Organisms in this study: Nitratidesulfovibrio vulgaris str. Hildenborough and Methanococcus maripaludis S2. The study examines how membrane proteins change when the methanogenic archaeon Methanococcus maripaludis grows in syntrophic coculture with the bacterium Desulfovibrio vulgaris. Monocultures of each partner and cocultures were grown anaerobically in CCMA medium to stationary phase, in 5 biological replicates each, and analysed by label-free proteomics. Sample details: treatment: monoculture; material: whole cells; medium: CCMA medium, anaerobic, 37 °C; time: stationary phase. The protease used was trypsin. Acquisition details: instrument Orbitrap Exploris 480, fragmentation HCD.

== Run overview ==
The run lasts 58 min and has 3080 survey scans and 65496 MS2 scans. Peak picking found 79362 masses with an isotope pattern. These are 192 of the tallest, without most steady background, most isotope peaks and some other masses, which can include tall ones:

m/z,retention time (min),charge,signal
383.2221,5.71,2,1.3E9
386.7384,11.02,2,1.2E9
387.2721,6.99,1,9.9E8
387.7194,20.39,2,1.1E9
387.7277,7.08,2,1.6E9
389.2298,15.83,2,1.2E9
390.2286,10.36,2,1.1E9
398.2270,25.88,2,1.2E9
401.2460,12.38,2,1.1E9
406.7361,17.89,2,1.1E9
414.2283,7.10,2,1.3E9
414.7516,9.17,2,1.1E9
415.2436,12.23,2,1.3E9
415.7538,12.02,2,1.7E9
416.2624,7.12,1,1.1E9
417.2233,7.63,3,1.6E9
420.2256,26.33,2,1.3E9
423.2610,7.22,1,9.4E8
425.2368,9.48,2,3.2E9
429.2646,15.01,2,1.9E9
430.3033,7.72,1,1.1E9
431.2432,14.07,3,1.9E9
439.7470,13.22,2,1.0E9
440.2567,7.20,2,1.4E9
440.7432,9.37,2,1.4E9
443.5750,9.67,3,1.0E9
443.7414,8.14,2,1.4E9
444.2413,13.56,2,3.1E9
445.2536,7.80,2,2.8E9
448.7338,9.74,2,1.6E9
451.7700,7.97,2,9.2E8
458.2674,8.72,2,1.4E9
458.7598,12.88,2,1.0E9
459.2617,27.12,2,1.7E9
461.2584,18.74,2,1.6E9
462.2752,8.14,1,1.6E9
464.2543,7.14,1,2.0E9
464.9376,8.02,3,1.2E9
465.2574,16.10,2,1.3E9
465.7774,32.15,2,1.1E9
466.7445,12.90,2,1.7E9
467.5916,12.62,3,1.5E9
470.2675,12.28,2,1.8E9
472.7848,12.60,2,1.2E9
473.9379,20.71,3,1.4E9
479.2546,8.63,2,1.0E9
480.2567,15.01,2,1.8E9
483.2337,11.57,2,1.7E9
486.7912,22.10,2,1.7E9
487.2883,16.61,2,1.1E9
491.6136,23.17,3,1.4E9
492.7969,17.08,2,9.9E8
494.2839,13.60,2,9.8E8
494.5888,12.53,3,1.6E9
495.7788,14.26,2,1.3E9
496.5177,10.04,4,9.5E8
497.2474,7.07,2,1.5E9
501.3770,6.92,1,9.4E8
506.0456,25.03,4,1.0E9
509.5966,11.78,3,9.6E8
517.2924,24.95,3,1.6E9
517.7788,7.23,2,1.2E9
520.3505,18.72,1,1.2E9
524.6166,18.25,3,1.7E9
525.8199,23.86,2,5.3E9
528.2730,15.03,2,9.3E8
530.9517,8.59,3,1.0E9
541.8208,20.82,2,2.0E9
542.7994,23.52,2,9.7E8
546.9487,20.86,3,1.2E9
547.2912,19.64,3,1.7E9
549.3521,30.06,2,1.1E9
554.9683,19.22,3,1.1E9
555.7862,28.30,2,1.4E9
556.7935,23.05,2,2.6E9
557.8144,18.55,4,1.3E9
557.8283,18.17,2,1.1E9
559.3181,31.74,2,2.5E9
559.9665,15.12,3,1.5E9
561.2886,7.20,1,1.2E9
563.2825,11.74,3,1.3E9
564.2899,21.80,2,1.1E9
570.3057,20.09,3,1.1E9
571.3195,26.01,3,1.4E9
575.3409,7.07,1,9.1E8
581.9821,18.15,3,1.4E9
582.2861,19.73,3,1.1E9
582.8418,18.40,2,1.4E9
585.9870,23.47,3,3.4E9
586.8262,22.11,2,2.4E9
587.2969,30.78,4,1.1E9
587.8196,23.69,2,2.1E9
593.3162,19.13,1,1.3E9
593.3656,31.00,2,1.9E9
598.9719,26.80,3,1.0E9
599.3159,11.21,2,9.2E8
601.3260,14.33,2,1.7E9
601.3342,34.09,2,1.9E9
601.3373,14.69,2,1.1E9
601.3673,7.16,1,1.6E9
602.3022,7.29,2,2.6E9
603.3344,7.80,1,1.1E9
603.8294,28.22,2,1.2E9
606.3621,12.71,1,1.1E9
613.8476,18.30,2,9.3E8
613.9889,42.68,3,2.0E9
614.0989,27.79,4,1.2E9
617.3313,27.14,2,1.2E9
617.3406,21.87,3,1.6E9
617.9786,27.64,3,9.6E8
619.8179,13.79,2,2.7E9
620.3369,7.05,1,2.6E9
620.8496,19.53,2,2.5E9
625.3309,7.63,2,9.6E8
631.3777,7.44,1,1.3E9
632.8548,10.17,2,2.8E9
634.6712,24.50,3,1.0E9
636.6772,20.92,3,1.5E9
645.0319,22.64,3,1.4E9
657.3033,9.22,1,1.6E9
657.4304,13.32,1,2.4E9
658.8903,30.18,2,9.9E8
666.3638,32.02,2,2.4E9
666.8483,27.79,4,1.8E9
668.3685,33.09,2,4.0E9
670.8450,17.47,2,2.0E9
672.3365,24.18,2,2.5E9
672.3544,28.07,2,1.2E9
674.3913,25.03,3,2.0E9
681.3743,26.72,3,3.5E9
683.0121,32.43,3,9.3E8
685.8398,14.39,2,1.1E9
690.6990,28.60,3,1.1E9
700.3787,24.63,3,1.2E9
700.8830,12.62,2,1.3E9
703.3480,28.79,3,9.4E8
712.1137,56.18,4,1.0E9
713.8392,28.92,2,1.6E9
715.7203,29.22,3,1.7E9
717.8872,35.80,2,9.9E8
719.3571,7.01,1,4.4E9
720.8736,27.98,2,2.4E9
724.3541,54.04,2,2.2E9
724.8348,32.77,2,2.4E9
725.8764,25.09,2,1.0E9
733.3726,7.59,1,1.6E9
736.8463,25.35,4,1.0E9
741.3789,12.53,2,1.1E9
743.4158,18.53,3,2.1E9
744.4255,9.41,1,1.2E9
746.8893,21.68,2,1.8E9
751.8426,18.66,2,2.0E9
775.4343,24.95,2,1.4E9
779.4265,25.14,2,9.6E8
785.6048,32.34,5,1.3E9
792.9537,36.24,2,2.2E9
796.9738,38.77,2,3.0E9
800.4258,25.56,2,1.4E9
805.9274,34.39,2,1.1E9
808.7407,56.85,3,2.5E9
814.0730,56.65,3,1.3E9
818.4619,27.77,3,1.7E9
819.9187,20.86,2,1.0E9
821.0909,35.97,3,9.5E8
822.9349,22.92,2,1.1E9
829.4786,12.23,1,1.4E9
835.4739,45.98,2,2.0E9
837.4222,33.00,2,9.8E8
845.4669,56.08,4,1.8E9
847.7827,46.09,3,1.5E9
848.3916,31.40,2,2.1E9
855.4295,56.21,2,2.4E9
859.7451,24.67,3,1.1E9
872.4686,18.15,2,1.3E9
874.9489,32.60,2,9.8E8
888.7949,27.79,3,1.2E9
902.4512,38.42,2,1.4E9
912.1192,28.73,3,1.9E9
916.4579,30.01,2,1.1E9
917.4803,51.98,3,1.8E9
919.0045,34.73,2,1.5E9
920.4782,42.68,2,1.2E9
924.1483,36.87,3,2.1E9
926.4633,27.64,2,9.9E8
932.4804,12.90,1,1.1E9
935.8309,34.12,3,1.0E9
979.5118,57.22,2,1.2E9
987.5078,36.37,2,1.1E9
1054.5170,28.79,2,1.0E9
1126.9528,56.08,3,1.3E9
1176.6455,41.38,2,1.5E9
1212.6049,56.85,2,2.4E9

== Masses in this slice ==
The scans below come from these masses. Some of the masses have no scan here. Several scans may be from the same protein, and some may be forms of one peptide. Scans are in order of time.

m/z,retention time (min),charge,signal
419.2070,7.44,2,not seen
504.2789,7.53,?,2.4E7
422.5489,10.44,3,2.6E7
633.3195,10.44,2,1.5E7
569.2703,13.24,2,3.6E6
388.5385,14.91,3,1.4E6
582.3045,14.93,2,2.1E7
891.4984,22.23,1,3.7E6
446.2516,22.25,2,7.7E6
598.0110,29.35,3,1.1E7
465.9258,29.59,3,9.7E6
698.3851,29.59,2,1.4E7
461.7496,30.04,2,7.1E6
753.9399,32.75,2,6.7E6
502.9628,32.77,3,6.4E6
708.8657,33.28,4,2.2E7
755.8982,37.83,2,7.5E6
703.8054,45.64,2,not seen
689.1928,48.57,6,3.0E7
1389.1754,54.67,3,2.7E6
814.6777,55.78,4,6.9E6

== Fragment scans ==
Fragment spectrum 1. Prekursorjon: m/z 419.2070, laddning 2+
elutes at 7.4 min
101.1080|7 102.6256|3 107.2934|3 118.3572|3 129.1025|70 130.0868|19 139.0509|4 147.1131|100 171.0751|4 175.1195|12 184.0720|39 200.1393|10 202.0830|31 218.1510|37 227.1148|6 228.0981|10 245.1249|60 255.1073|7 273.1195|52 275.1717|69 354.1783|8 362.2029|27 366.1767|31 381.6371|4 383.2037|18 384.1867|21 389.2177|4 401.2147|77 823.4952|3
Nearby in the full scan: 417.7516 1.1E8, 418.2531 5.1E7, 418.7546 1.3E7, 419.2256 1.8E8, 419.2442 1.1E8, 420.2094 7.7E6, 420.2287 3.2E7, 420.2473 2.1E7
Putative peptide: unassigned

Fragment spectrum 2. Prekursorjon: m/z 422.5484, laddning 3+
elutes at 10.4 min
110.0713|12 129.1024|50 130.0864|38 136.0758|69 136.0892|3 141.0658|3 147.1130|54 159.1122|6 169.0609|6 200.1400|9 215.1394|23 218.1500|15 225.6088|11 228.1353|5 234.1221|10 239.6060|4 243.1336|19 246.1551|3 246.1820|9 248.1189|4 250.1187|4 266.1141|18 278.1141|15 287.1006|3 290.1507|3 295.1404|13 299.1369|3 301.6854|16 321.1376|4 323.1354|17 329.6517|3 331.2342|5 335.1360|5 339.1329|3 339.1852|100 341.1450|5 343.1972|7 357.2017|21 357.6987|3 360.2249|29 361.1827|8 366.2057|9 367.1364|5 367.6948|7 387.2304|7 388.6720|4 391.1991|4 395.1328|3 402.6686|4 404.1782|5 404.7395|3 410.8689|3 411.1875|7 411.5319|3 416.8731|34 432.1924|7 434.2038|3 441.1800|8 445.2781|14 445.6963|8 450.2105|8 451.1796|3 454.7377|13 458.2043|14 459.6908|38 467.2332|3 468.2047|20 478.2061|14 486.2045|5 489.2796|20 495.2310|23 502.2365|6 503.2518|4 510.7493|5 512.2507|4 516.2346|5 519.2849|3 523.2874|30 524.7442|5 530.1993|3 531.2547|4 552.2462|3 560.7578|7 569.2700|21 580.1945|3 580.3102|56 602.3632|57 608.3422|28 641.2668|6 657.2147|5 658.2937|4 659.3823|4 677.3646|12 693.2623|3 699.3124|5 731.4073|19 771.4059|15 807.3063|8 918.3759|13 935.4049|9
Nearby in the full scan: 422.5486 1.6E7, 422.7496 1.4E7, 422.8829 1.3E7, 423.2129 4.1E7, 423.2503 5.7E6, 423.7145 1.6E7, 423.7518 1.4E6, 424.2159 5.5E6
Putative peptide: KNDHYYNLAK
Confidence: 99%
From: Ribosomal RNA large subunit methyltransferase E (rlmE, Q6LZL8)
Peak annotations:
imm(Y) 136.0758
y1 147.1130
y1-H2O 129.1024
y1-NH3 130.0864
b7-NH3++ 459.6908
prec-NH3+++ 416.8731
y5 608.3422
b4 495.2310
y9++ 569.2700
b7++ 468.2047
y6 771.4059
y2 218.1500
b4-NH3 478.2061
y4 445.2781
b7-NH3 918.3759
y7++ 454.7377
imm(H) 110.0713
y2-H2O 200.1400
b7 935.4049
YYN internal 441.1800
b6++ 411.1875
y9-NH3++ 560.7578
b5-NH3 641.2668
b8-NH3++ 516.2346
b8++ 524.7442
y3 331.2342
NDH internal 367.1364
b3-NH3 341.1450
YNL internal 391.1991
b6-NH3++ 402.6686
b5-NH3++ 321.1376
b5 658.2937
b4-NH3++ 239.6060
b4++ 248.1189
y8++ 512.2507
NDHY internal 530.1993
a4 467.2332
b5++ 329.6517

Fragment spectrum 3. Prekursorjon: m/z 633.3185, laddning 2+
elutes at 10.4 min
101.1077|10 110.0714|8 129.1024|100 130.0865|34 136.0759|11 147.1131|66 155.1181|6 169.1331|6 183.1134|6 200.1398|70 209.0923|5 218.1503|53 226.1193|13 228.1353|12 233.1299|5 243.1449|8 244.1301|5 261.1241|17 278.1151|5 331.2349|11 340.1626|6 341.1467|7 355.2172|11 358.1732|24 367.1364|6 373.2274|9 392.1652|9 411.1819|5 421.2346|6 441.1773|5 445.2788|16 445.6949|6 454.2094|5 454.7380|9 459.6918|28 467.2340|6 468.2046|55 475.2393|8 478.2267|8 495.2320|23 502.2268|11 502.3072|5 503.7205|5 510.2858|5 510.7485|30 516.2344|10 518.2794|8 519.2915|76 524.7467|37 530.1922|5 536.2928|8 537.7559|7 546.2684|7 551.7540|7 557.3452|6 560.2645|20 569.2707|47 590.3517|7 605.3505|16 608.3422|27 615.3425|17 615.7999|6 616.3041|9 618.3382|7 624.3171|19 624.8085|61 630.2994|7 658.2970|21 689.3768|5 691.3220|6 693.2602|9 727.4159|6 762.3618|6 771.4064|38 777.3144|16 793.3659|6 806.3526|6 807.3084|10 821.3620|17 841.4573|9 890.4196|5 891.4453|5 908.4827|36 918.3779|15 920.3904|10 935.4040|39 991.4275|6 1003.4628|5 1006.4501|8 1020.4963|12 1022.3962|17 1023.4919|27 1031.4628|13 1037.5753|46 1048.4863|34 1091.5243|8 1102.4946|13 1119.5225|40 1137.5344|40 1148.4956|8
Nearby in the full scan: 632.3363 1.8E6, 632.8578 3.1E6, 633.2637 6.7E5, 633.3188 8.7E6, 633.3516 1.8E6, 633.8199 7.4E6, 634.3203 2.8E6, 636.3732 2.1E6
Same neutral mass as scan 2, in a different charge state and at about the same time. Recurring here: scan 2's y1, y2, y3, y4, y5, y6, y7++ and y9++.
Putative peptide: KNDHYYNLAK
Confidence: 99%
From: Ribosomal RNA large subunit methyltransferase E (rlmE, Q6LZL8)
Peak annotations:
y1-H2O 129.1024
y2-H2O 200.1398
y1 147.1131
prec-NH3++ 624.8085
b7++ 468.2046
y2 218.1503
y9++ 569.2707
y9 1137.5344
b9 1119.5225
b7 935.4040
y6 771.4064
b8++ 524.7467
y1-NH3 130.0865
b8 1048.4863
b7-NH3++ 459.6918
y5 608.3422
y8 1023.4919
b3 358.1732
b4 495.2320
b5 658.2970
b9++ 560.2645
prec-H2O++ 624.3171
b6 821.3620
y4 445.2788
b7-NH3 918.3779
b2-NH3 226.1193
b8-NH3 1031.4628
b9-NH3 1102.4946
a8 1020.4963
y3 331.2349
imm(Y) 136.0759
b8-NH3++ 516.2344
a1 101.1077
y7++ 454.7380
imm(H) 110.0714
a9 1091.5243
b2 243.1449
b3-NH3 341.1467
b9-NH3++ 551.7540
a5 630.2994
b3-H2O 340.1626
a4 467.2340
NDH internal 367.1364
a6 793.3659
YN internal 278.1151
YYN internal 441.1773
b6++ 411.1819
y7-NH3 891.4453
Probably mixed in: NIPVNHAVATTK (2+, m/z 632.86): b2 228.1353, y6 590.3517, y7 727.4159, y8 841.4573, y10 1037.5753

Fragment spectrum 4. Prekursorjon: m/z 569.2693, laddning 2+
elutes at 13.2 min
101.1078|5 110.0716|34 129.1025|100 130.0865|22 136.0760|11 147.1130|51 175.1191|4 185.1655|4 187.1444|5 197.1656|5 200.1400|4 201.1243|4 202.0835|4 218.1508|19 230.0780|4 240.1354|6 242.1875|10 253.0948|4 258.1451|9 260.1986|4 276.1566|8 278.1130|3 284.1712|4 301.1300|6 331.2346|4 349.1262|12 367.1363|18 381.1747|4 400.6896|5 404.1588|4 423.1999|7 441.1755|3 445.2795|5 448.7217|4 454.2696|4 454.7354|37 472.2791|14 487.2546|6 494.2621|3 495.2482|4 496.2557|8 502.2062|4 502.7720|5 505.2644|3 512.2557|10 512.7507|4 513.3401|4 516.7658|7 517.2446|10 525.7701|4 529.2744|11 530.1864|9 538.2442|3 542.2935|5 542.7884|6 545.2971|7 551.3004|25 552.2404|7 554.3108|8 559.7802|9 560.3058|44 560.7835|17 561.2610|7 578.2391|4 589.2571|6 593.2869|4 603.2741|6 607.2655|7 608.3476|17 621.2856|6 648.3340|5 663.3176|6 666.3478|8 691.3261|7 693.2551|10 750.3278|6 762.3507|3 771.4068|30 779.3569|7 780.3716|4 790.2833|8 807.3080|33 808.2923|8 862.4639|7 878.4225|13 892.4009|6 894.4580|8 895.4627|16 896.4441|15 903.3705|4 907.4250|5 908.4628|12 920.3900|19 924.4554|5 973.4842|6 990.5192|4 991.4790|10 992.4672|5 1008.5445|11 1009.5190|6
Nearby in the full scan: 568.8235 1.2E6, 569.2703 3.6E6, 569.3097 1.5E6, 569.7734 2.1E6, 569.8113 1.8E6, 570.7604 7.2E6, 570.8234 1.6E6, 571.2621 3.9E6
Against scan 3, this peptide measures about 128.10 Da lighter. Shared peaks include scan 3's y1, y2, y3, y4, y5, y6 and y7++. Moved by the same mass, divided by the ion's charge: that scan's b3 to 230.0780 (b2 here), b4 to 367.1363 (b3 here), b6 to 693.2551 (b5 here), b7 to 807.3080 (b6 here), b7++ to 404.1588 (b6++ here).
Putative peptide: NDHYYNLAK
Confidence: 99%
From: Ribosomal RNA large subunit methyltransferase E (rlmE, Q6LZL8)
Peak annotations:
y1-H2O 129.1025
y1 147.1130
y7++ 454.7354
imm(H) 110.0716
b6 807.3080
y6 771.4068
y1-NH3 130.0865
b7 920.3900
y2 218.1508
b3 367.1363
y5 608.3476
b3-H2O 349.1262
y7 908.4628
imm(Y) 136.0760
y8++ 512.2557
b5 693.2551
b6-NH3 790.2833
a7 892.4009
y4 445.2795
imm(K) 101.1078
HYYN internal 578.2391
b7-NH3 903.3705
b6++ 404.1588
y2-H2O 200.1400
y3 331.2346
b2 230.0780
a2 202.0835
y2-NH3 201.1243
YYN internal 441.1755

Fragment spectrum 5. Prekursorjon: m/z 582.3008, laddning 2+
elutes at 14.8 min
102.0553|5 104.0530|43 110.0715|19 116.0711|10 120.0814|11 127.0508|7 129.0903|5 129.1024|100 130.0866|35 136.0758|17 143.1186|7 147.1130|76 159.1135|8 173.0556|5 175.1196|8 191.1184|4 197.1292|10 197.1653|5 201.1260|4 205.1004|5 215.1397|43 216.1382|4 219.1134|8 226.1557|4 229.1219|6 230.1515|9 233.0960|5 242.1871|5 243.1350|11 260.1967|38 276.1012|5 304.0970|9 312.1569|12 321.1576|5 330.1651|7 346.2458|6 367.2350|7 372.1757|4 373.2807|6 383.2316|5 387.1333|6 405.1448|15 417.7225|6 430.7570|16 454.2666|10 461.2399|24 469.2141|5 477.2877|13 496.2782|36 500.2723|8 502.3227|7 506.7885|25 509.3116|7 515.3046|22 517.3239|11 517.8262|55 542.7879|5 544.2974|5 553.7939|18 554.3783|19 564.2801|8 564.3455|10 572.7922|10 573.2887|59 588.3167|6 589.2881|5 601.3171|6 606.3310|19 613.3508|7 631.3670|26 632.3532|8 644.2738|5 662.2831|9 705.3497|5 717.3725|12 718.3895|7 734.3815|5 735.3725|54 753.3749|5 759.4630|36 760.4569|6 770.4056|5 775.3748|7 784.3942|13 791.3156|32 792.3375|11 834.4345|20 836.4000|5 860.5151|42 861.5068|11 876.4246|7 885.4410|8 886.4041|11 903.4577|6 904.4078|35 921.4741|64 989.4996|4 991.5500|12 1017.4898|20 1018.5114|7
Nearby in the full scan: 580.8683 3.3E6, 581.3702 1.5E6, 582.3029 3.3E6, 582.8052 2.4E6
Putative peptide: GDMTKEEILK
Confidence: 90%
From: Ribosomal RNA large subunit methyltransferase E (rlmE, Q6LZL8)
Peak annotations:
y1-H2O 129.1024
y1 147.1130
imm(M) 104.0530
y7 860.5151
y2 260.1967
y6 759.4630
y8++ 496.2782
b8 904.4078
y1-NH3 130.0866
b7 791.3156
y5 631.3670
b9 1017.4898
y9++ 553.7939
y7++ 430.7570
b4 405.1448
y8 991.5500
b8-H2O 886.4041
b6 662.2831
b3 304.0970
KEEI internal 500.2723
y5-H2O 613.3508
y4 502.3227
y3 373.2807
b4-H2O 387.1333
y2-H2O 242.1871
imm(E) 102.0553
b2 173.0556
b6-H2O 644.2738
a3 276.1012
a9 989.4996
EEI internal 372.1757

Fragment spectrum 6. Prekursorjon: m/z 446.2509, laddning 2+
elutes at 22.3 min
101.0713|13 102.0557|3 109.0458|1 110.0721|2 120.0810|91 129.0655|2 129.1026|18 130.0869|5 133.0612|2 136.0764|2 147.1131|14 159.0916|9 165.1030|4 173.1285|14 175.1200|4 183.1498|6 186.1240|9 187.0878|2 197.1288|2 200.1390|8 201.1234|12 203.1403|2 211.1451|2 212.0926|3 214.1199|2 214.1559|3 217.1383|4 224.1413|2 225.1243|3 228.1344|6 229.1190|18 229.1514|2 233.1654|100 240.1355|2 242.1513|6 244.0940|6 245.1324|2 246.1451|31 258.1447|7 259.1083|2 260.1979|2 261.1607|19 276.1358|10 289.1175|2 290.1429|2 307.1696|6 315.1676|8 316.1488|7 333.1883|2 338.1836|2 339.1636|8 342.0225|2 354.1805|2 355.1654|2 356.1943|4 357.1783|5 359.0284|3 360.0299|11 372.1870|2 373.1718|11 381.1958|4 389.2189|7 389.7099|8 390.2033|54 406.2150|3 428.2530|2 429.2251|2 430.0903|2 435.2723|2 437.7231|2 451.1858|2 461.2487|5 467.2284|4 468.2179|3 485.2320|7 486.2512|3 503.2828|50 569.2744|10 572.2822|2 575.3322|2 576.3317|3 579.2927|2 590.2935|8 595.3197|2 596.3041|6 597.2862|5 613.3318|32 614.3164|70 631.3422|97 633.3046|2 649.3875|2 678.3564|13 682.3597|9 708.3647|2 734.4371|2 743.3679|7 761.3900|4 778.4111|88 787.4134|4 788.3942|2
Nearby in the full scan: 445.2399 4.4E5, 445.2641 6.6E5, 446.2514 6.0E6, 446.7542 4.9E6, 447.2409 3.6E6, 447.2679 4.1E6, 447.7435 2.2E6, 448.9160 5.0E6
Putative peptide: LFQLNEK
Confidence: 85%
From: Ribosomal RNA large subunit methyltransferase E (rlmE, Q6LZL8)
Peak annotations:
a2 233.1654
y5 631.3422
imm(F) 120.0810
y6 778.4111
y5-NH3 614.3164
y3 390.2033
y4 503.2828
y5-H2O 613.3318
b2 261.1607
y1-H2O 129.1026
y1 147.1131
imm(Q) 101.0713
y3-NH3 373.1718
FQ internal 276.1358
LN-CO internal 200.1390
y6++ 389.7099
y2-H2O 258.1447
b3 389.2189
LN internal 228.1344
y5-H2O++ 307.1696
QL internal 242.1513
NE internal 244.0940
y1-NH3 130.0869
LNE internal 357.1783
y6-NH3 761.3900
y6-NH3++ 381.1958
QLN internal 356.1943
QL-CO internal 214.1559
imm(E) 102.0557
y3-H2O 372.1870

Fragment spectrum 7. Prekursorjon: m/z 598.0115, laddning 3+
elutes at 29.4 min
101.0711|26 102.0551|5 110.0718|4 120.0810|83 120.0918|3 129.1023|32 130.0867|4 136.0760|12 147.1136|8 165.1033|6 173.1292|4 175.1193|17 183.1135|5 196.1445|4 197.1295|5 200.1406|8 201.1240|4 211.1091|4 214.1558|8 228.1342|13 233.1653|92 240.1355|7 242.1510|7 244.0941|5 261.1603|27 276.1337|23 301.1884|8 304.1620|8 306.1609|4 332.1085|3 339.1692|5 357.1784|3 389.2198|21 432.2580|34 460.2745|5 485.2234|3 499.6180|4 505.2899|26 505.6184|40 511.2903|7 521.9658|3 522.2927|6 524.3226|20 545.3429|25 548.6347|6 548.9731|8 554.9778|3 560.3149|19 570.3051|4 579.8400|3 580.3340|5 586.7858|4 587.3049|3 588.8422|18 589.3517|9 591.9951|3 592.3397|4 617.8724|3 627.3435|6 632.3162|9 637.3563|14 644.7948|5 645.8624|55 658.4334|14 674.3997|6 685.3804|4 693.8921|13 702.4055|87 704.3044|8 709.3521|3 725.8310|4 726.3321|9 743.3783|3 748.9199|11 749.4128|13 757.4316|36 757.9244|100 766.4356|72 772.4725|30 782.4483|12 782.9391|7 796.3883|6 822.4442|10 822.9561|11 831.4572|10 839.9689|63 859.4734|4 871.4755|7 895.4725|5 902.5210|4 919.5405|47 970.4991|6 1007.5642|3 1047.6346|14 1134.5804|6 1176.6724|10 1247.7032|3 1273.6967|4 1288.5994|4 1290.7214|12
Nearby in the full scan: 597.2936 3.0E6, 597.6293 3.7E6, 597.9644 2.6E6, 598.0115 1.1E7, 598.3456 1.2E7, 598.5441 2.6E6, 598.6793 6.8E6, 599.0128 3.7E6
Against scan 6, this peptide measures about 900.53 Da heavier. Recurring here: scan 6's b2 and b3. Moved by the same mass, divided by the ion's charge: that scan's y1 to 1047.6346 (y8 here), y3 to 1290.7214 (y10 here), y6++ to 839.9689 (y13++ here).
Putative peptide: LFQLNEKFNLIKER
Confidence: 99%
From: Ribosomal RNA large subunit methyltransferase E (rlmE, Q6LZL8)
Peak annotations:
y12-NH3++ 757.9244
a2 233.1653
y11++ 702.4055
imm(F) 120.0810
y12++ 766.4356
y13++ 839.9689
y10++ 645.8624
y7 919.5405
y12-H2O++ 757.4316
y3 432.2580
y6 772.4725
b2 261.1603
imm(Q) 101.0711
y4 545.3429
FQ internal 276.1337
b3 389.2198
y8++ 524.3226
y13+++ 560.3149
y9++ 588.8422
y1 175.1193
y10-NH3++ 637.3563
y5 658.4334
y8 1047.6346
LN internal 228.1342
y11-NH3++ 693.8921
y10 1290.7214
y13-NH3++ 831.4572
y9 1176.6724
y2 304.1620
LN-CO internal 200.1406
QL-CO internal 214.1558
y12+++ 511.2903
QL internal 242.1510
y7++ 460.2745
LNE-H2O internal 339.1692
NE internal 244.0941
y9-NH3++ 580.3340
imm(E) 102.0551
y7-NH3 902.5210
y10-NH3 1273.6967
prec-NH3+++ 592.3397
LNE internal 357.1784
y9-H2O++ 579.8400

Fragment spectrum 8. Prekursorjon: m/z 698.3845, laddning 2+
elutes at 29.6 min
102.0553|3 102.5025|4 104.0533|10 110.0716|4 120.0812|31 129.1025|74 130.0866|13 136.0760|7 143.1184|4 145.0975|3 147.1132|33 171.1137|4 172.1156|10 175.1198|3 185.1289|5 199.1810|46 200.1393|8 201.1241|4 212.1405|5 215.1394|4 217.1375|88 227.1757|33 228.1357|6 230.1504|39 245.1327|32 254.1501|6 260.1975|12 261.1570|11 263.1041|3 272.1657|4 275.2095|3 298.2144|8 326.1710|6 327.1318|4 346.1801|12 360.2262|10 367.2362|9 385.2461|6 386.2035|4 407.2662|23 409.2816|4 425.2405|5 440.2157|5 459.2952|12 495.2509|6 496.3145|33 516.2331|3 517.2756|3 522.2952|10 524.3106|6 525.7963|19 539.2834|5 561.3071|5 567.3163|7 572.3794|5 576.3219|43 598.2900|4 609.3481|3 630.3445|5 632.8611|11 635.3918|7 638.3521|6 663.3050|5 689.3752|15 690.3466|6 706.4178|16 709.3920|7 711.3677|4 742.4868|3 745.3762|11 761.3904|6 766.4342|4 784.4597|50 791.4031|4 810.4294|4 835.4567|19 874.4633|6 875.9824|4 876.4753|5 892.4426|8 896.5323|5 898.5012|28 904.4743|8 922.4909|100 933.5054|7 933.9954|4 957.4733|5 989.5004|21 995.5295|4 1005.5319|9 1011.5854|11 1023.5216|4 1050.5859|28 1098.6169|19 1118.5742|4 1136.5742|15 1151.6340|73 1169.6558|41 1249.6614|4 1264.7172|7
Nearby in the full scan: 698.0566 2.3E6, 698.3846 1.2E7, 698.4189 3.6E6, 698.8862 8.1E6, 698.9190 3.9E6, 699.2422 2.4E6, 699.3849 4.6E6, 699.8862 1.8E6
Putative peptide: MITKSEALDFLK
Confidence: 50%
Close rivals: MITKSEAIDFLK - 50%
These differ only by I and L, which have the same mass.
From: 7,8-didemethyl-8-hydroxy-5-deazariboflavin synthase (cofG, A0A7J9P5S1)
Peak annotations for the first candidate:
y8 922.4909
a2 217.1375
y1-H2O 129.1025
y10 1151.6340
y10++ 576.3219
TK internal 230.1504
y1 147.1132
b2 245.1327
imm(F) 120.0812
y9 1050.5859
y3 407.2662
b9 989.5004
y7 835.4567
y9++ 525.7963
y6 706.4178
b10 1136.5742
prec-H2O++ 689.3752
y1-NH3 130.0866
y2 260.1975
b3 346.1801
y11++ 632.8611
imm(M) 104.0533
y4 522.2952
y8-H2O 904.4743
y10-H2O++ 567.3163
y11 1264.7172
b6 690.3466
b9++ 495.2509
b7 761.3904
TK-H2O internal 212.1405
b5 561.3071
AL internal 185.1289
IT internal 215.1394
b11 1249.6614
imm(E) 102.0553
DF internal 263.1041
Probably mixed in: ILASLNPDIVVNK (2+, m/z 698.42): b2 227.1757, y2 261.1570, b3 298.2144, y3 360.2262, b4 385.2461, y4 459.2952, y5 572.3794, y7 784.4597, y8 898.5012, y9 1011.5854, y10 1098.6169, y11 1169.6558

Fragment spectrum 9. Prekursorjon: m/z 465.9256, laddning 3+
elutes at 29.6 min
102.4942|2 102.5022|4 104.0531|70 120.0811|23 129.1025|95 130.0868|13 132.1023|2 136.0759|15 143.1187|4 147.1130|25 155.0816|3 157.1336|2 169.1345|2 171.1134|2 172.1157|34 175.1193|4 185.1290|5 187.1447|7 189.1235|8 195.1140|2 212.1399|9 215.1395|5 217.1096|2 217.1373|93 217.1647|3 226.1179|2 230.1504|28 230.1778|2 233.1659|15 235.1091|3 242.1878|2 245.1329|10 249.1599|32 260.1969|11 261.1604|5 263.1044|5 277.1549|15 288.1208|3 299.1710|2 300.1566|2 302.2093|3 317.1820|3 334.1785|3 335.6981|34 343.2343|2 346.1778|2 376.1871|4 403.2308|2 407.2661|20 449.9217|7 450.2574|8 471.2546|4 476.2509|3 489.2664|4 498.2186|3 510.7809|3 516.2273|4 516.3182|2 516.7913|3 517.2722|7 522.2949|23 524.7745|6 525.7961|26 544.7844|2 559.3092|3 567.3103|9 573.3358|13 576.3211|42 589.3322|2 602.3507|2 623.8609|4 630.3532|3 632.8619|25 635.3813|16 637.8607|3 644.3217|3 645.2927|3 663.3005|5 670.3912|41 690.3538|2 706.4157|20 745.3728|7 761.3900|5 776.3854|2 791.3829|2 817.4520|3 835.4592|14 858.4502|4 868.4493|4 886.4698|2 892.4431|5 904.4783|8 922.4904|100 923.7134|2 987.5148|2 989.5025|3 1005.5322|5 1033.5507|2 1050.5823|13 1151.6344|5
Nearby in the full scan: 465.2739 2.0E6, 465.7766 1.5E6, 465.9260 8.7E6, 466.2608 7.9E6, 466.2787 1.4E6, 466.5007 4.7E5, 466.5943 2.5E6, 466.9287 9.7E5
Putative peptide: MITKSEALDFLK
Confidence: 50%
Close rivals: MITKSEAIDFLK - 50%
These differ only by I and L, which have the same mass.
From: 7,8-didemethyl-8-hydroxy-5-deazariboflavin synthase (cofG, A0A7J9P5S1)
Peak annotations for the first candidate:
y8 922.4904
y1-H2O 129.1025
a2 217.1373
imm(M) 104.0531
y10++ 576.3211
TK internal 230.1504
y9++ 525.7961
y1 147.1130
y11++ 632.8619
y4 522.2949
imm(F) 120.0811
y3 407.2661
y6 706.4157
y5 635.3813
FL-CO internal 233.1659
y7 835.4592
y9 1050.5823
y1-NH3 130.0868
y2 260.1969
b2 245.1329
TK-H2O internal 212.1399
y10-H2O++ 567.3103
y8-H2O 904.4783
IT-CO internal 187.1447
DF internal 263.1044
y10 1151.6344
FL internal 261.1604
IT internal 215.1395
AL internal 185.1290
b7 761.3900
LDF internal 376.1871
y11-H2O++ 623.8609
TKS internal 317.1820
y7-H2O 817.4520
y9-H2O++ 516.7913
b9 989.5025
DF-CO internal 235.1091
SEA internal 288.1208
ALD internal 300.1566
AL-CO internal 157.1336
TKS-H2O internal 299.1710
ITK internal 343.2343
b3 346.1778
b6 690.3538
y9-NH3 1033.5507
y2-H2O 242.1878

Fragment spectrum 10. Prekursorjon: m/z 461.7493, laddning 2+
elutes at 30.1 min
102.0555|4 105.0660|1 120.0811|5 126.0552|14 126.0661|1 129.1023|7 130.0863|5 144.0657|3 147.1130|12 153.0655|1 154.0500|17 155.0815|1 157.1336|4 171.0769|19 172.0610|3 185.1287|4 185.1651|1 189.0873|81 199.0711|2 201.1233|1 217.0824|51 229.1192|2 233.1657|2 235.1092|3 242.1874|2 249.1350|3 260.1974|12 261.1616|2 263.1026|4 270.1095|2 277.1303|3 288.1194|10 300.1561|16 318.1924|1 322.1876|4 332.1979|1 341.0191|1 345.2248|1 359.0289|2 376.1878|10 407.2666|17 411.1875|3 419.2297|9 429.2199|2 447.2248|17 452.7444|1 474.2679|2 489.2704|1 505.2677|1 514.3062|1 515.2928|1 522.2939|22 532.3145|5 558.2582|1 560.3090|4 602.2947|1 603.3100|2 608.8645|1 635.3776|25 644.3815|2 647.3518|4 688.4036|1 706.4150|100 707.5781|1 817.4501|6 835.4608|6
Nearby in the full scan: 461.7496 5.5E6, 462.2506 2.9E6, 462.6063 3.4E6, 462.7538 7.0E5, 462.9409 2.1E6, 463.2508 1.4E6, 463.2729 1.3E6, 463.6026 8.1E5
Putative peptide: SEALDFLK
Confidence: 50%
Close rivals: SEAIDFLK - 50%
These differ only by I and L, which have the same mass.
From: 7,8-didemethyl-8-hydroxy-5-deazariboflavin synthase (cofG, A0A7J9P5S1)
Peak annotations for the first candidate:
y6 706.4150
a2 189.0873
b2 217.0824
y5 635.3776
y4 522.2939
y3 407.2666
ALDF internal 447.2248
ALD internal 300.1561
y1 147.1130
y2 260.1974
b3 288.1194
LDF internal 376.1878
y1-H2O 129.1023
y7 835.4608
y7-H2O 817.4501
y1-NH3 130.0863
imm(F) 120.0811
imm(E) 102.0555
DF internal 263.1026
AL-CO internal 157.1336
AL internal 185.1287
DF-CO internal 235.1092
FL-CO internal 233.1657
b2-H2O 199.0711
LD internal 229.1192
FL internal 261.1616
y2-H2O 242.1874
b3-H2O 270.1095
LDFL internal 489.2704
y6-H2O 688.4036
y4-NH3 505.2677
y5++ 318.1924
LD-CO internal 201.1233
prec-H2O++ 452.7444

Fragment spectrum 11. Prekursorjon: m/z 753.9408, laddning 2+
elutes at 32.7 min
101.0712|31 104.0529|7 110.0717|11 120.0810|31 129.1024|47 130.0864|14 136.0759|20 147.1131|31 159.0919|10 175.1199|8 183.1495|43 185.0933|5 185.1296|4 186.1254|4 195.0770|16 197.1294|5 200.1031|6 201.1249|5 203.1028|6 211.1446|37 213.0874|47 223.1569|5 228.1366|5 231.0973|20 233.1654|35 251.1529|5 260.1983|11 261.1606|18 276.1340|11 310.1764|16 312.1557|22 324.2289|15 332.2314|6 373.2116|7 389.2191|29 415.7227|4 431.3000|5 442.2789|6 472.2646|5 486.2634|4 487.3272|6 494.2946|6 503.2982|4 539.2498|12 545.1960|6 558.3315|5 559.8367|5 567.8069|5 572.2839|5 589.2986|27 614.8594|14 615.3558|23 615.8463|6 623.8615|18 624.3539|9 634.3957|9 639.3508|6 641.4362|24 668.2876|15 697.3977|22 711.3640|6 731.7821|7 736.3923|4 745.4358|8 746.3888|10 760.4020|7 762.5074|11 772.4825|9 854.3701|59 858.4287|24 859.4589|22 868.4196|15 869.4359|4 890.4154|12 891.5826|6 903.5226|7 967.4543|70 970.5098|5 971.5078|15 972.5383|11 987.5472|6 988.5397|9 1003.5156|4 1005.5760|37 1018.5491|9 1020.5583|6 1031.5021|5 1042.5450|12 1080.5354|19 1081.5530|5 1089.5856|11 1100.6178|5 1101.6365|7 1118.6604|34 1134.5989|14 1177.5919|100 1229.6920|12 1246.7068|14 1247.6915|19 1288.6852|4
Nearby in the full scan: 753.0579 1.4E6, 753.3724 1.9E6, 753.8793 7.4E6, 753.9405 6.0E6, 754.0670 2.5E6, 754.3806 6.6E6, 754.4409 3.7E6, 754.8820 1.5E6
Against scan 7, this peptide measures about 285.15 Da lighter. Shared peaks include that scan's b2 and b3. Moved by the same mass: that scan's y3 to 147.1131 (y1 here), y4 to 260.1983 (y2 here), y6 to 487.3272 (y4 here), y7 to 634.3957 (y5 here), y10 to 1005.5760 (y8 here).
Putative peptide: LFQLNEKFNLIK
Confidence: 99%
From: Ribosomal RNA large subunit methyltransferase E (rlmE, Q6LZL8)
Peak annotations:
y1-H2O 129.1024
y8 1005.5760
a2 233.1654
y9 1118.6604
y1 147.1131
imm(Q) 101.0712
imm(F) 120.0810
b3 389.2191
y10-NH3++ 615.3558
y11++ 697.3977
b10 1247.6915
y10++ 623.8615
b2 261.1606
y10 1246.7068
b9 1134.5989
y1-NH3 130.0864
y10-H2O++ 614.8594
b10-H2O 1229.6920
y2 260.1983
y5 634.3957
y8-NH3 988.5397
b10++ 624.3539
prec-NH3++ 745.4358
y9-NH3 1101.6365
y4 487.3272
b8 1020.5583
y8-H2O++ 494.2946
y9++ 559.8367
b9++ 567.8069
b8-NH3 1003.5156
y8++ 503.2982
Probably mixed in: ETVPIIWENDYK (2+, m/z 753.88): b2 231.0973, y2 310.1764, y4 539.2498, y5 668.2876, y6 854.3701, y7 967.4543, y8 1080.5354, y9 1177.5919

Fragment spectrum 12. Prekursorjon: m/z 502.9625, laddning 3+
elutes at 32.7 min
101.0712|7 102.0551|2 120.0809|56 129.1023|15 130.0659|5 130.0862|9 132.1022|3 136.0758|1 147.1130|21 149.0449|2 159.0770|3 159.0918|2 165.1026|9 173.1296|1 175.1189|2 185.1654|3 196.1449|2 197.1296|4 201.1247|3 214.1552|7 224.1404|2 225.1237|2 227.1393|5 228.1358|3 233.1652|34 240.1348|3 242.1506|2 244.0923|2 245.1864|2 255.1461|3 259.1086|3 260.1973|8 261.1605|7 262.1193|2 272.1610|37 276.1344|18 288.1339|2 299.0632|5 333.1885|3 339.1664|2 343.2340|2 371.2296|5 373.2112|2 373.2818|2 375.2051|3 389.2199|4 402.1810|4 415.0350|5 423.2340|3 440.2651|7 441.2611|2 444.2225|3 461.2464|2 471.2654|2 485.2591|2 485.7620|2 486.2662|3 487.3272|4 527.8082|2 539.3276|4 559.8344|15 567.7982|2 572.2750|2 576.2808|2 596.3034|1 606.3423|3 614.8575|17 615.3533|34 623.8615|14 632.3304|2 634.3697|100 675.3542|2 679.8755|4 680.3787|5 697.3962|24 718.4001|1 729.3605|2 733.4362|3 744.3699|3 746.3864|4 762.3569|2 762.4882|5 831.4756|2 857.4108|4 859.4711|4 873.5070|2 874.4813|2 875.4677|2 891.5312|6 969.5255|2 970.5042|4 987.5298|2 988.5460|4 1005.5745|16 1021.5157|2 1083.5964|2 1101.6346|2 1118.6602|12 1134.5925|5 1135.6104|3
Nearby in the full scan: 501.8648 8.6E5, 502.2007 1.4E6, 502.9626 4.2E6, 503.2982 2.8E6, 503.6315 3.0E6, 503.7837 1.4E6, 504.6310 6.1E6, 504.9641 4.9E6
The same neutral mass as scan 11, at another charge and at about the same time. Recurring here: that scan's y1, y2, y4, y8, y9, y9++, y10++ and y11++.
Putative peptide: LFQLNEKFNLIK
Confidence: 99%
From: Ribosomal RNA large subunit methyltransferase E (rlmE, Q6LZL8)
Peak annotations:
imm(F) 120.0809
y10-NH3++ 615.3533
a2 233.1652
y11++ 697.3962
y1 147.1130
FQ internal 276.1344
y10-H2O++ 614.8575
y8 1005.5745
y9++ 559.8344
y1-H2O 129.1023
y10++ 623.8615
y9 1118.6602
y1-NH3 130.0862
y2 260.1973
QL-CO internal 214.1552
imm(Q) 101.0712
b2 261.1605
y7 891.5312
y6 762.4882
b9 1134.5925
y8-NH3 988.5460
b3 389.2199
y4 487.3272
FNL internal 375.2051
LN internal 228.1358
imm(E) 102.0551
y9-NH3 1101.6346
QL internal 242.1506
b9++ 567.7982
FN internal 262.1193
y3 373.2818
NE internal 244.0923

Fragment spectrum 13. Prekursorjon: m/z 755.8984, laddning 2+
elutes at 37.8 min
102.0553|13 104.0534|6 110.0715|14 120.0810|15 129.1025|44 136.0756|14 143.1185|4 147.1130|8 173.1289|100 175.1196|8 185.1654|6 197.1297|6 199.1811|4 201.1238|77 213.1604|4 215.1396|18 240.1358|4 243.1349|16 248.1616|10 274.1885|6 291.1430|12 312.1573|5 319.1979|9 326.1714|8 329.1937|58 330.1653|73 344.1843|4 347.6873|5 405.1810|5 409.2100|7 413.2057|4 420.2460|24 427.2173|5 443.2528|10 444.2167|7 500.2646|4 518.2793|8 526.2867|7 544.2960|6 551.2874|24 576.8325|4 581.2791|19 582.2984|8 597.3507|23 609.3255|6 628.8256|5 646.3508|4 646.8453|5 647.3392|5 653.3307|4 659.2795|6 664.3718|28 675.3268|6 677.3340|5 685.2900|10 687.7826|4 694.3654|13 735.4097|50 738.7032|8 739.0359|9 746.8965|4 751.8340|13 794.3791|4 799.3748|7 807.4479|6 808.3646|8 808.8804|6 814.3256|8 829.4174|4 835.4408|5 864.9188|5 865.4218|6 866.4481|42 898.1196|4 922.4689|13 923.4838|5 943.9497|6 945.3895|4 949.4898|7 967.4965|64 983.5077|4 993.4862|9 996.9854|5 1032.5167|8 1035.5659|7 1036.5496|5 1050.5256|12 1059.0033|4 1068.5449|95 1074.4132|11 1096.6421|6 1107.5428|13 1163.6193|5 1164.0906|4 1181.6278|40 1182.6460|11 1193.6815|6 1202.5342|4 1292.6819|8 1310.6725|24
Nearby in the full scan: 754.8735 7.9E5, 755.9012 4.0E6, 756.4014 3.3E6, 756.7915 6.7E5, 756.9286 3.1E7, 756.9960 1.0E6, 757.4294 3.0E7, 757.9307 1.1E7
Putative peptide: SLELTTMALMTATK
Confidence: 99%
From: Ribosomal RNA large subunit methyltransferase E (rlmE, Q6LZL8)
Peak annotations:
a2 173.1289
y10 1068.5449
b2 201.1238
b3 330.1653
y9 967.4965
y7 735.4097
y1-H2O 129.1025
y8 866.4481
y11 1181.6278
y6 664.3718
y5 551.2874
y4 420.2460
y12 1310.6725
LT internal 215.1396
LE internal 243.1349
imm(E) 102.0553
y10-H2O 1050.5256
b4 443.2528
y2 248.1616
y3 319.1979
y1 147.1130
ELT-H2O internal 326.1714
b5-H2O 526.2867
y9-H2O 949.4898
b5 544.2960
LT-H2O internal 197.1297
imm(M) 104.0534
y6-NH3 647.3392
b3-H2O 312.1573
y11-H2O 1163.6193
TTMA internal 405.1810
prec-H2O++ 746.8965
ELT internal 344.1843
b8-H2O 829.4174
Probably mixed in: YRSYDEMEKDGKILGTVIDILHDPGR (4+, m/z 755.89): y1 175.1196, y3 329.1937, y5 581.2791, y6 694.3654, y7 807.4479, y9 1035.5659

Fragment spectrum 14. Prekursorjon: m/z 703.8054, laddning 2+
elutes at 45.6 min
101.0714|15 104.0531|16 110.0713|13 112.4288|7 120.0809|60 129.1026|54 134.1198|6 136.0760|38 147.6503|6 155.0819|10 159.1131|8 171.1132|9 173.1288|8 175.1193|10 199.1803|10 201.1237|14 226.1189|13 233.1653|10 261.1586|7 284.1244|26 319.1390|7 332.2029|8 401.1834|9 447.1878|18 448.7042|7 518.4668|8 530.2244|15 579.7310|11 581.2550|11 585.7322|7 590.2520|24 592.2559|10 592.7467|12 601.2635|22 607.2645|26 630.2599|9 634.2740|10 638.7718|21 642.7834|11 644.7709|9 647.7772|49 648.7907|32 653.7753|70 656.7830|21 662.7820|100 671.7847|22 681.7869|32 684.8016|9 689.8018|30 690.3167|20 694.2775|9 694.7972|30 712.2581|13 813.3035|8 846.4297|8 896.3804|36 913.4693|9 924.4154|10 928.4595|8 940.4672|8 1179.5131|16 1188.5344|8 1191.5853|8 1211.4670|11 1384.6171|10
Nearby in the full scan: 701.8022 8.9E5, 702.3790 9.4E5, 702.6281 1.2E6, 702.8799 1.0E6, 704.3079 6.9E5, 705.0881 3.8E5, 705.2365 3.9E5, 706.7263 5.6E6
Putative peptide: no reliable match

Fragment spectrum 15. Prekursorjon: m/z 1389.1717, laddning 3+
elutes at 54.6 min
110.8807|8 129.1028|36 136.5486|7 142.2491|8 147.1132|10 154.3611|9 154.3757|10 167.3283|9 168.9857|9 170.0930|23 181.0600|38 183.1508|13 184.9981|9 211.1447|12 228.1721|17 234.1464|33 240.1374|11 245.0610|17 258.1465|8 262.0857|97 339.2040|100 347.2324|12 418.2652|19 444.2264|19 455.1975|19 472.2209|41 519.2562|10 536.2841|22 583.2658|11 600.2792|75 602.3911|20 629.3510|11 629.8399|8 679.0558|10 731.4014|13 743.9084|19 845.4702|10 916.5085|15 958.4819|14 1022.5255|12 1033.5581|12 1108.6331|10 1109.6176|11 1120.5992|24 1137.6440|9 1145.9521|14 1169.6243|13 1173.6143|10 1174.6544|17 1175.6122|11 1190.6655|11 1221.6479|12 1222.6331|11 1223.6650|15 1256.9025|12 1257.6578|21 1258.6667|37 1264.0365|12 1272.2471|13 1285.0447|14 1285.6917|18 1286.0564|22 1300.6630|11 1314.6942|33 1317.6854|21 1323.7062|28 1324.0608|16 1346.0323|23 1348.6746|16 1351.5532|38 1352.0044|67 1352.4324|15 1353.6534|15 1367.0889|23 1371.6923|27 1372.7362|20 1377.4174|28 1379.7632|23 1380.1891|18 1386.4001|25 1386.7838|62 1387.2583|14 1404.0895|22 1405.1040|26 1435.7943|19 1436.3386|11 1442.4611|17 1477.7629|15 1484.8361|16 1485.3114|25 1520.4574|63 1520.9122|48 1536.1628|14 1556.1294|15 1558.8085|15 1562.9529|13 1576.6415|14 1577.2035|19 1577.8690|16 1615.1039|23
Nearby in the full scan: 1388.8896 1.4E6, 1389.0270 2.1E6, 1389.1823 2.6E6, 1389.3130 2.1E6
Putative peptide: unknown

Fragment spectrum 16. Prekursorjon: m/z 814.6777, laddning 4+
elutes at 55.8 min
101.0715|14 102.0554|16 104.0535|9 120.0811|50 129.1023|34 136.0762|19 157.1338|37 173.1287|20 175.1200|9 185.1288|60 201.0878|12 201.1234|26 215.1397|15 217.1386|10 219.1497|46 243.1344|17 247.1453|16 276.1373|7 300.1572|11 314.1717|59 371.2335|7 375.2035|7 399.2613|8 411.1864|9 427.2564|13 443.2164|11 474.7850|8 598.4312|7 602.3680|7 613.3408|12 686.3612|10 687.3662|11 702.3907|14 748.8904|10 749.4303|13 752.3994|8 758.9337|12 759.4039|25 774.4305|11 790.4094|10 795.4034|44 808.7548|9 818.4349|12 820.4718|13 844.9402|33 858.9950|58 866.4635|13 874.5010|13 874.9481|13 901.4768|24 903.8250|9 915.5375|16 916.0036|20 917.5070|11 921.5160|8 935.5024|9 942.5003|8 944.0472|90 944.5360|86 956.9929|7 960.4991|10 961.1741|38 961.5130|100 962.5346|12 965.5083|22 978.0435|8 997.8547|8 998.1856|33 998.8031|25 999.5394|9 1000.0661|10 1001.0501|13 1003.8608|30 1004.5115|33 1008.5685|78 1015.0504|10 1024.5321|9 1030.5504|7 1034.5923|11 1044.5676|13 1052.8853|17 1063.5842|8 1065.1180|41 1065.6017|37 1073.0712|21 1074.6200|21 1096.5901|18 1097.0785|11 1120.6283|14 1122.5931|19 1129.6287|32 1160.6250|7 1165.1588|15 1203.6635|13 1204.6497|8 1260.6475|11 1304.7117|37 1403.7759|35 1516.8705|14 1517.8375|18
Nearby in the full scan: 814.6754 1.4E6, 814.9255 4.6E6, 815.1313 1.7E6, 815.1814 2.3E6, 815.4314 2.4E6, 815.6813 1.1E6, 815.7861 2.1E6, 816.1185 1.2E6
Putative peptide: VFQGDLFEKYVQLVSEYFDKAFTTKPR
Confidence: 99%
From: Ribosomal RNA large subunit methyltransferase E (rlmE, Q6LZL8)
Peak annotations:
y24+++ M+1 961.5130
imm(F) 120.0811
a2 219.1497
y13++ 795.4034
y24+++ 961.1741
y14++ 844.9402
y25+++ 1003.8608
y15++ 901.4768
y16++ 965.5083
imm(Y) 136.0762
y18++ 1096.5901
y26+++ 1052.8853
imm(E) 102.0554
b2 247.1453
imm(Q) 101.0715
y7 820.4718
y6 749.4303
y11++ 687.3662
y17++ 1015.0504
y1 175.1200
y22+++ 903.8250
y8++ 474.7850
y9 1063.5842
y19++ 1160.6250
y16-NH3++ 956.9929
b3 375.2035
y5 602.3680
Probably mixed in: LAELEGISLIVTELSTDELLKR (3+, m/z 814.80): b2 185.1288, b3 314.1717, b4 427.2564, y7 874.5010, y9 1074.6200, y10 1203.6635, y11 1304.7117, y12 1403.7759, y13 1516.8705

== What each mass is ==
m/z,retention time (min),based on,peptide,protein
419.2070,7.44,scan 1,unlabelled,-
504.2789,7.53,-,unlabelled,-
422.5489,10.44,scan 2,KNDHYYNLAK,rlmE
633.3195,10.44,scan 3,KNDHYYNLAK,rlmE
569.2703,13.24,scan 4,NDHYYNLAK,rlmE
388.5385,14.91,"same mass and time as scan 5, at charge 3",GDMTKEEILK,rlmE
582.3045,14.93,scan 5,GDMTKEEILK,rlmE
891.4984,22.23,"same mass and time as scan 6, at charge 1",LFQLNEK,rlmE
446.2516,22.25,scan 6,LFQLNEK,rlmE
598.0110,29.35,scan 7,LFQLNEKFNLIKER,rlmE
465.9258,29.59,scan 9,MITKSEALDFLK (I or L uncertain),cofG
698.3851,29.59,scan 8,MITKSEALDFLK (I or L uncertain),cofG
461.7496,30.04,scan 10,SEALDFLK (I or L uncertain),cofG
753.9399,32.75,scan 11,LFQLNEKFNLIK,rlmE
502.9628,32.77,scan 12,LFQLNEKFNLIK,rlmE
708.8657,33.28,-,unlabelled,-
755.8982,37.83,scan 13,SLELTTMALMTATK,rlmE
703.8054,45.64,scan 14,unlabelled,-
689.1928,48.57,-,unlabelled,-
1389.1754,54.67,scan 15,unlabelled,-
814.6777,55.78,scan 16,VFQGDLFEKYVQLVSEYFDKAFTTKPR,rlmE

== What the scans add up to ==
- Scans 2, 3, 4, 5, 6, 7, 11, 12, 13 and 16: 8 peptides of Ribosomal RNA large subunit methyltransferase E (rlmE, Q6LZL8). These scans cover residues 13-22, 34-47, 95-104, 136-149 and 161-187 of its 258 residues.
- Scans 8, 9 and 10: 2 peptides of 7,8-didemethyl-8-hydroxy-5-deazariboflavin synthase (cofG, A0A7J9P5S1). These scans cover residues 1-12 of its 352 residues.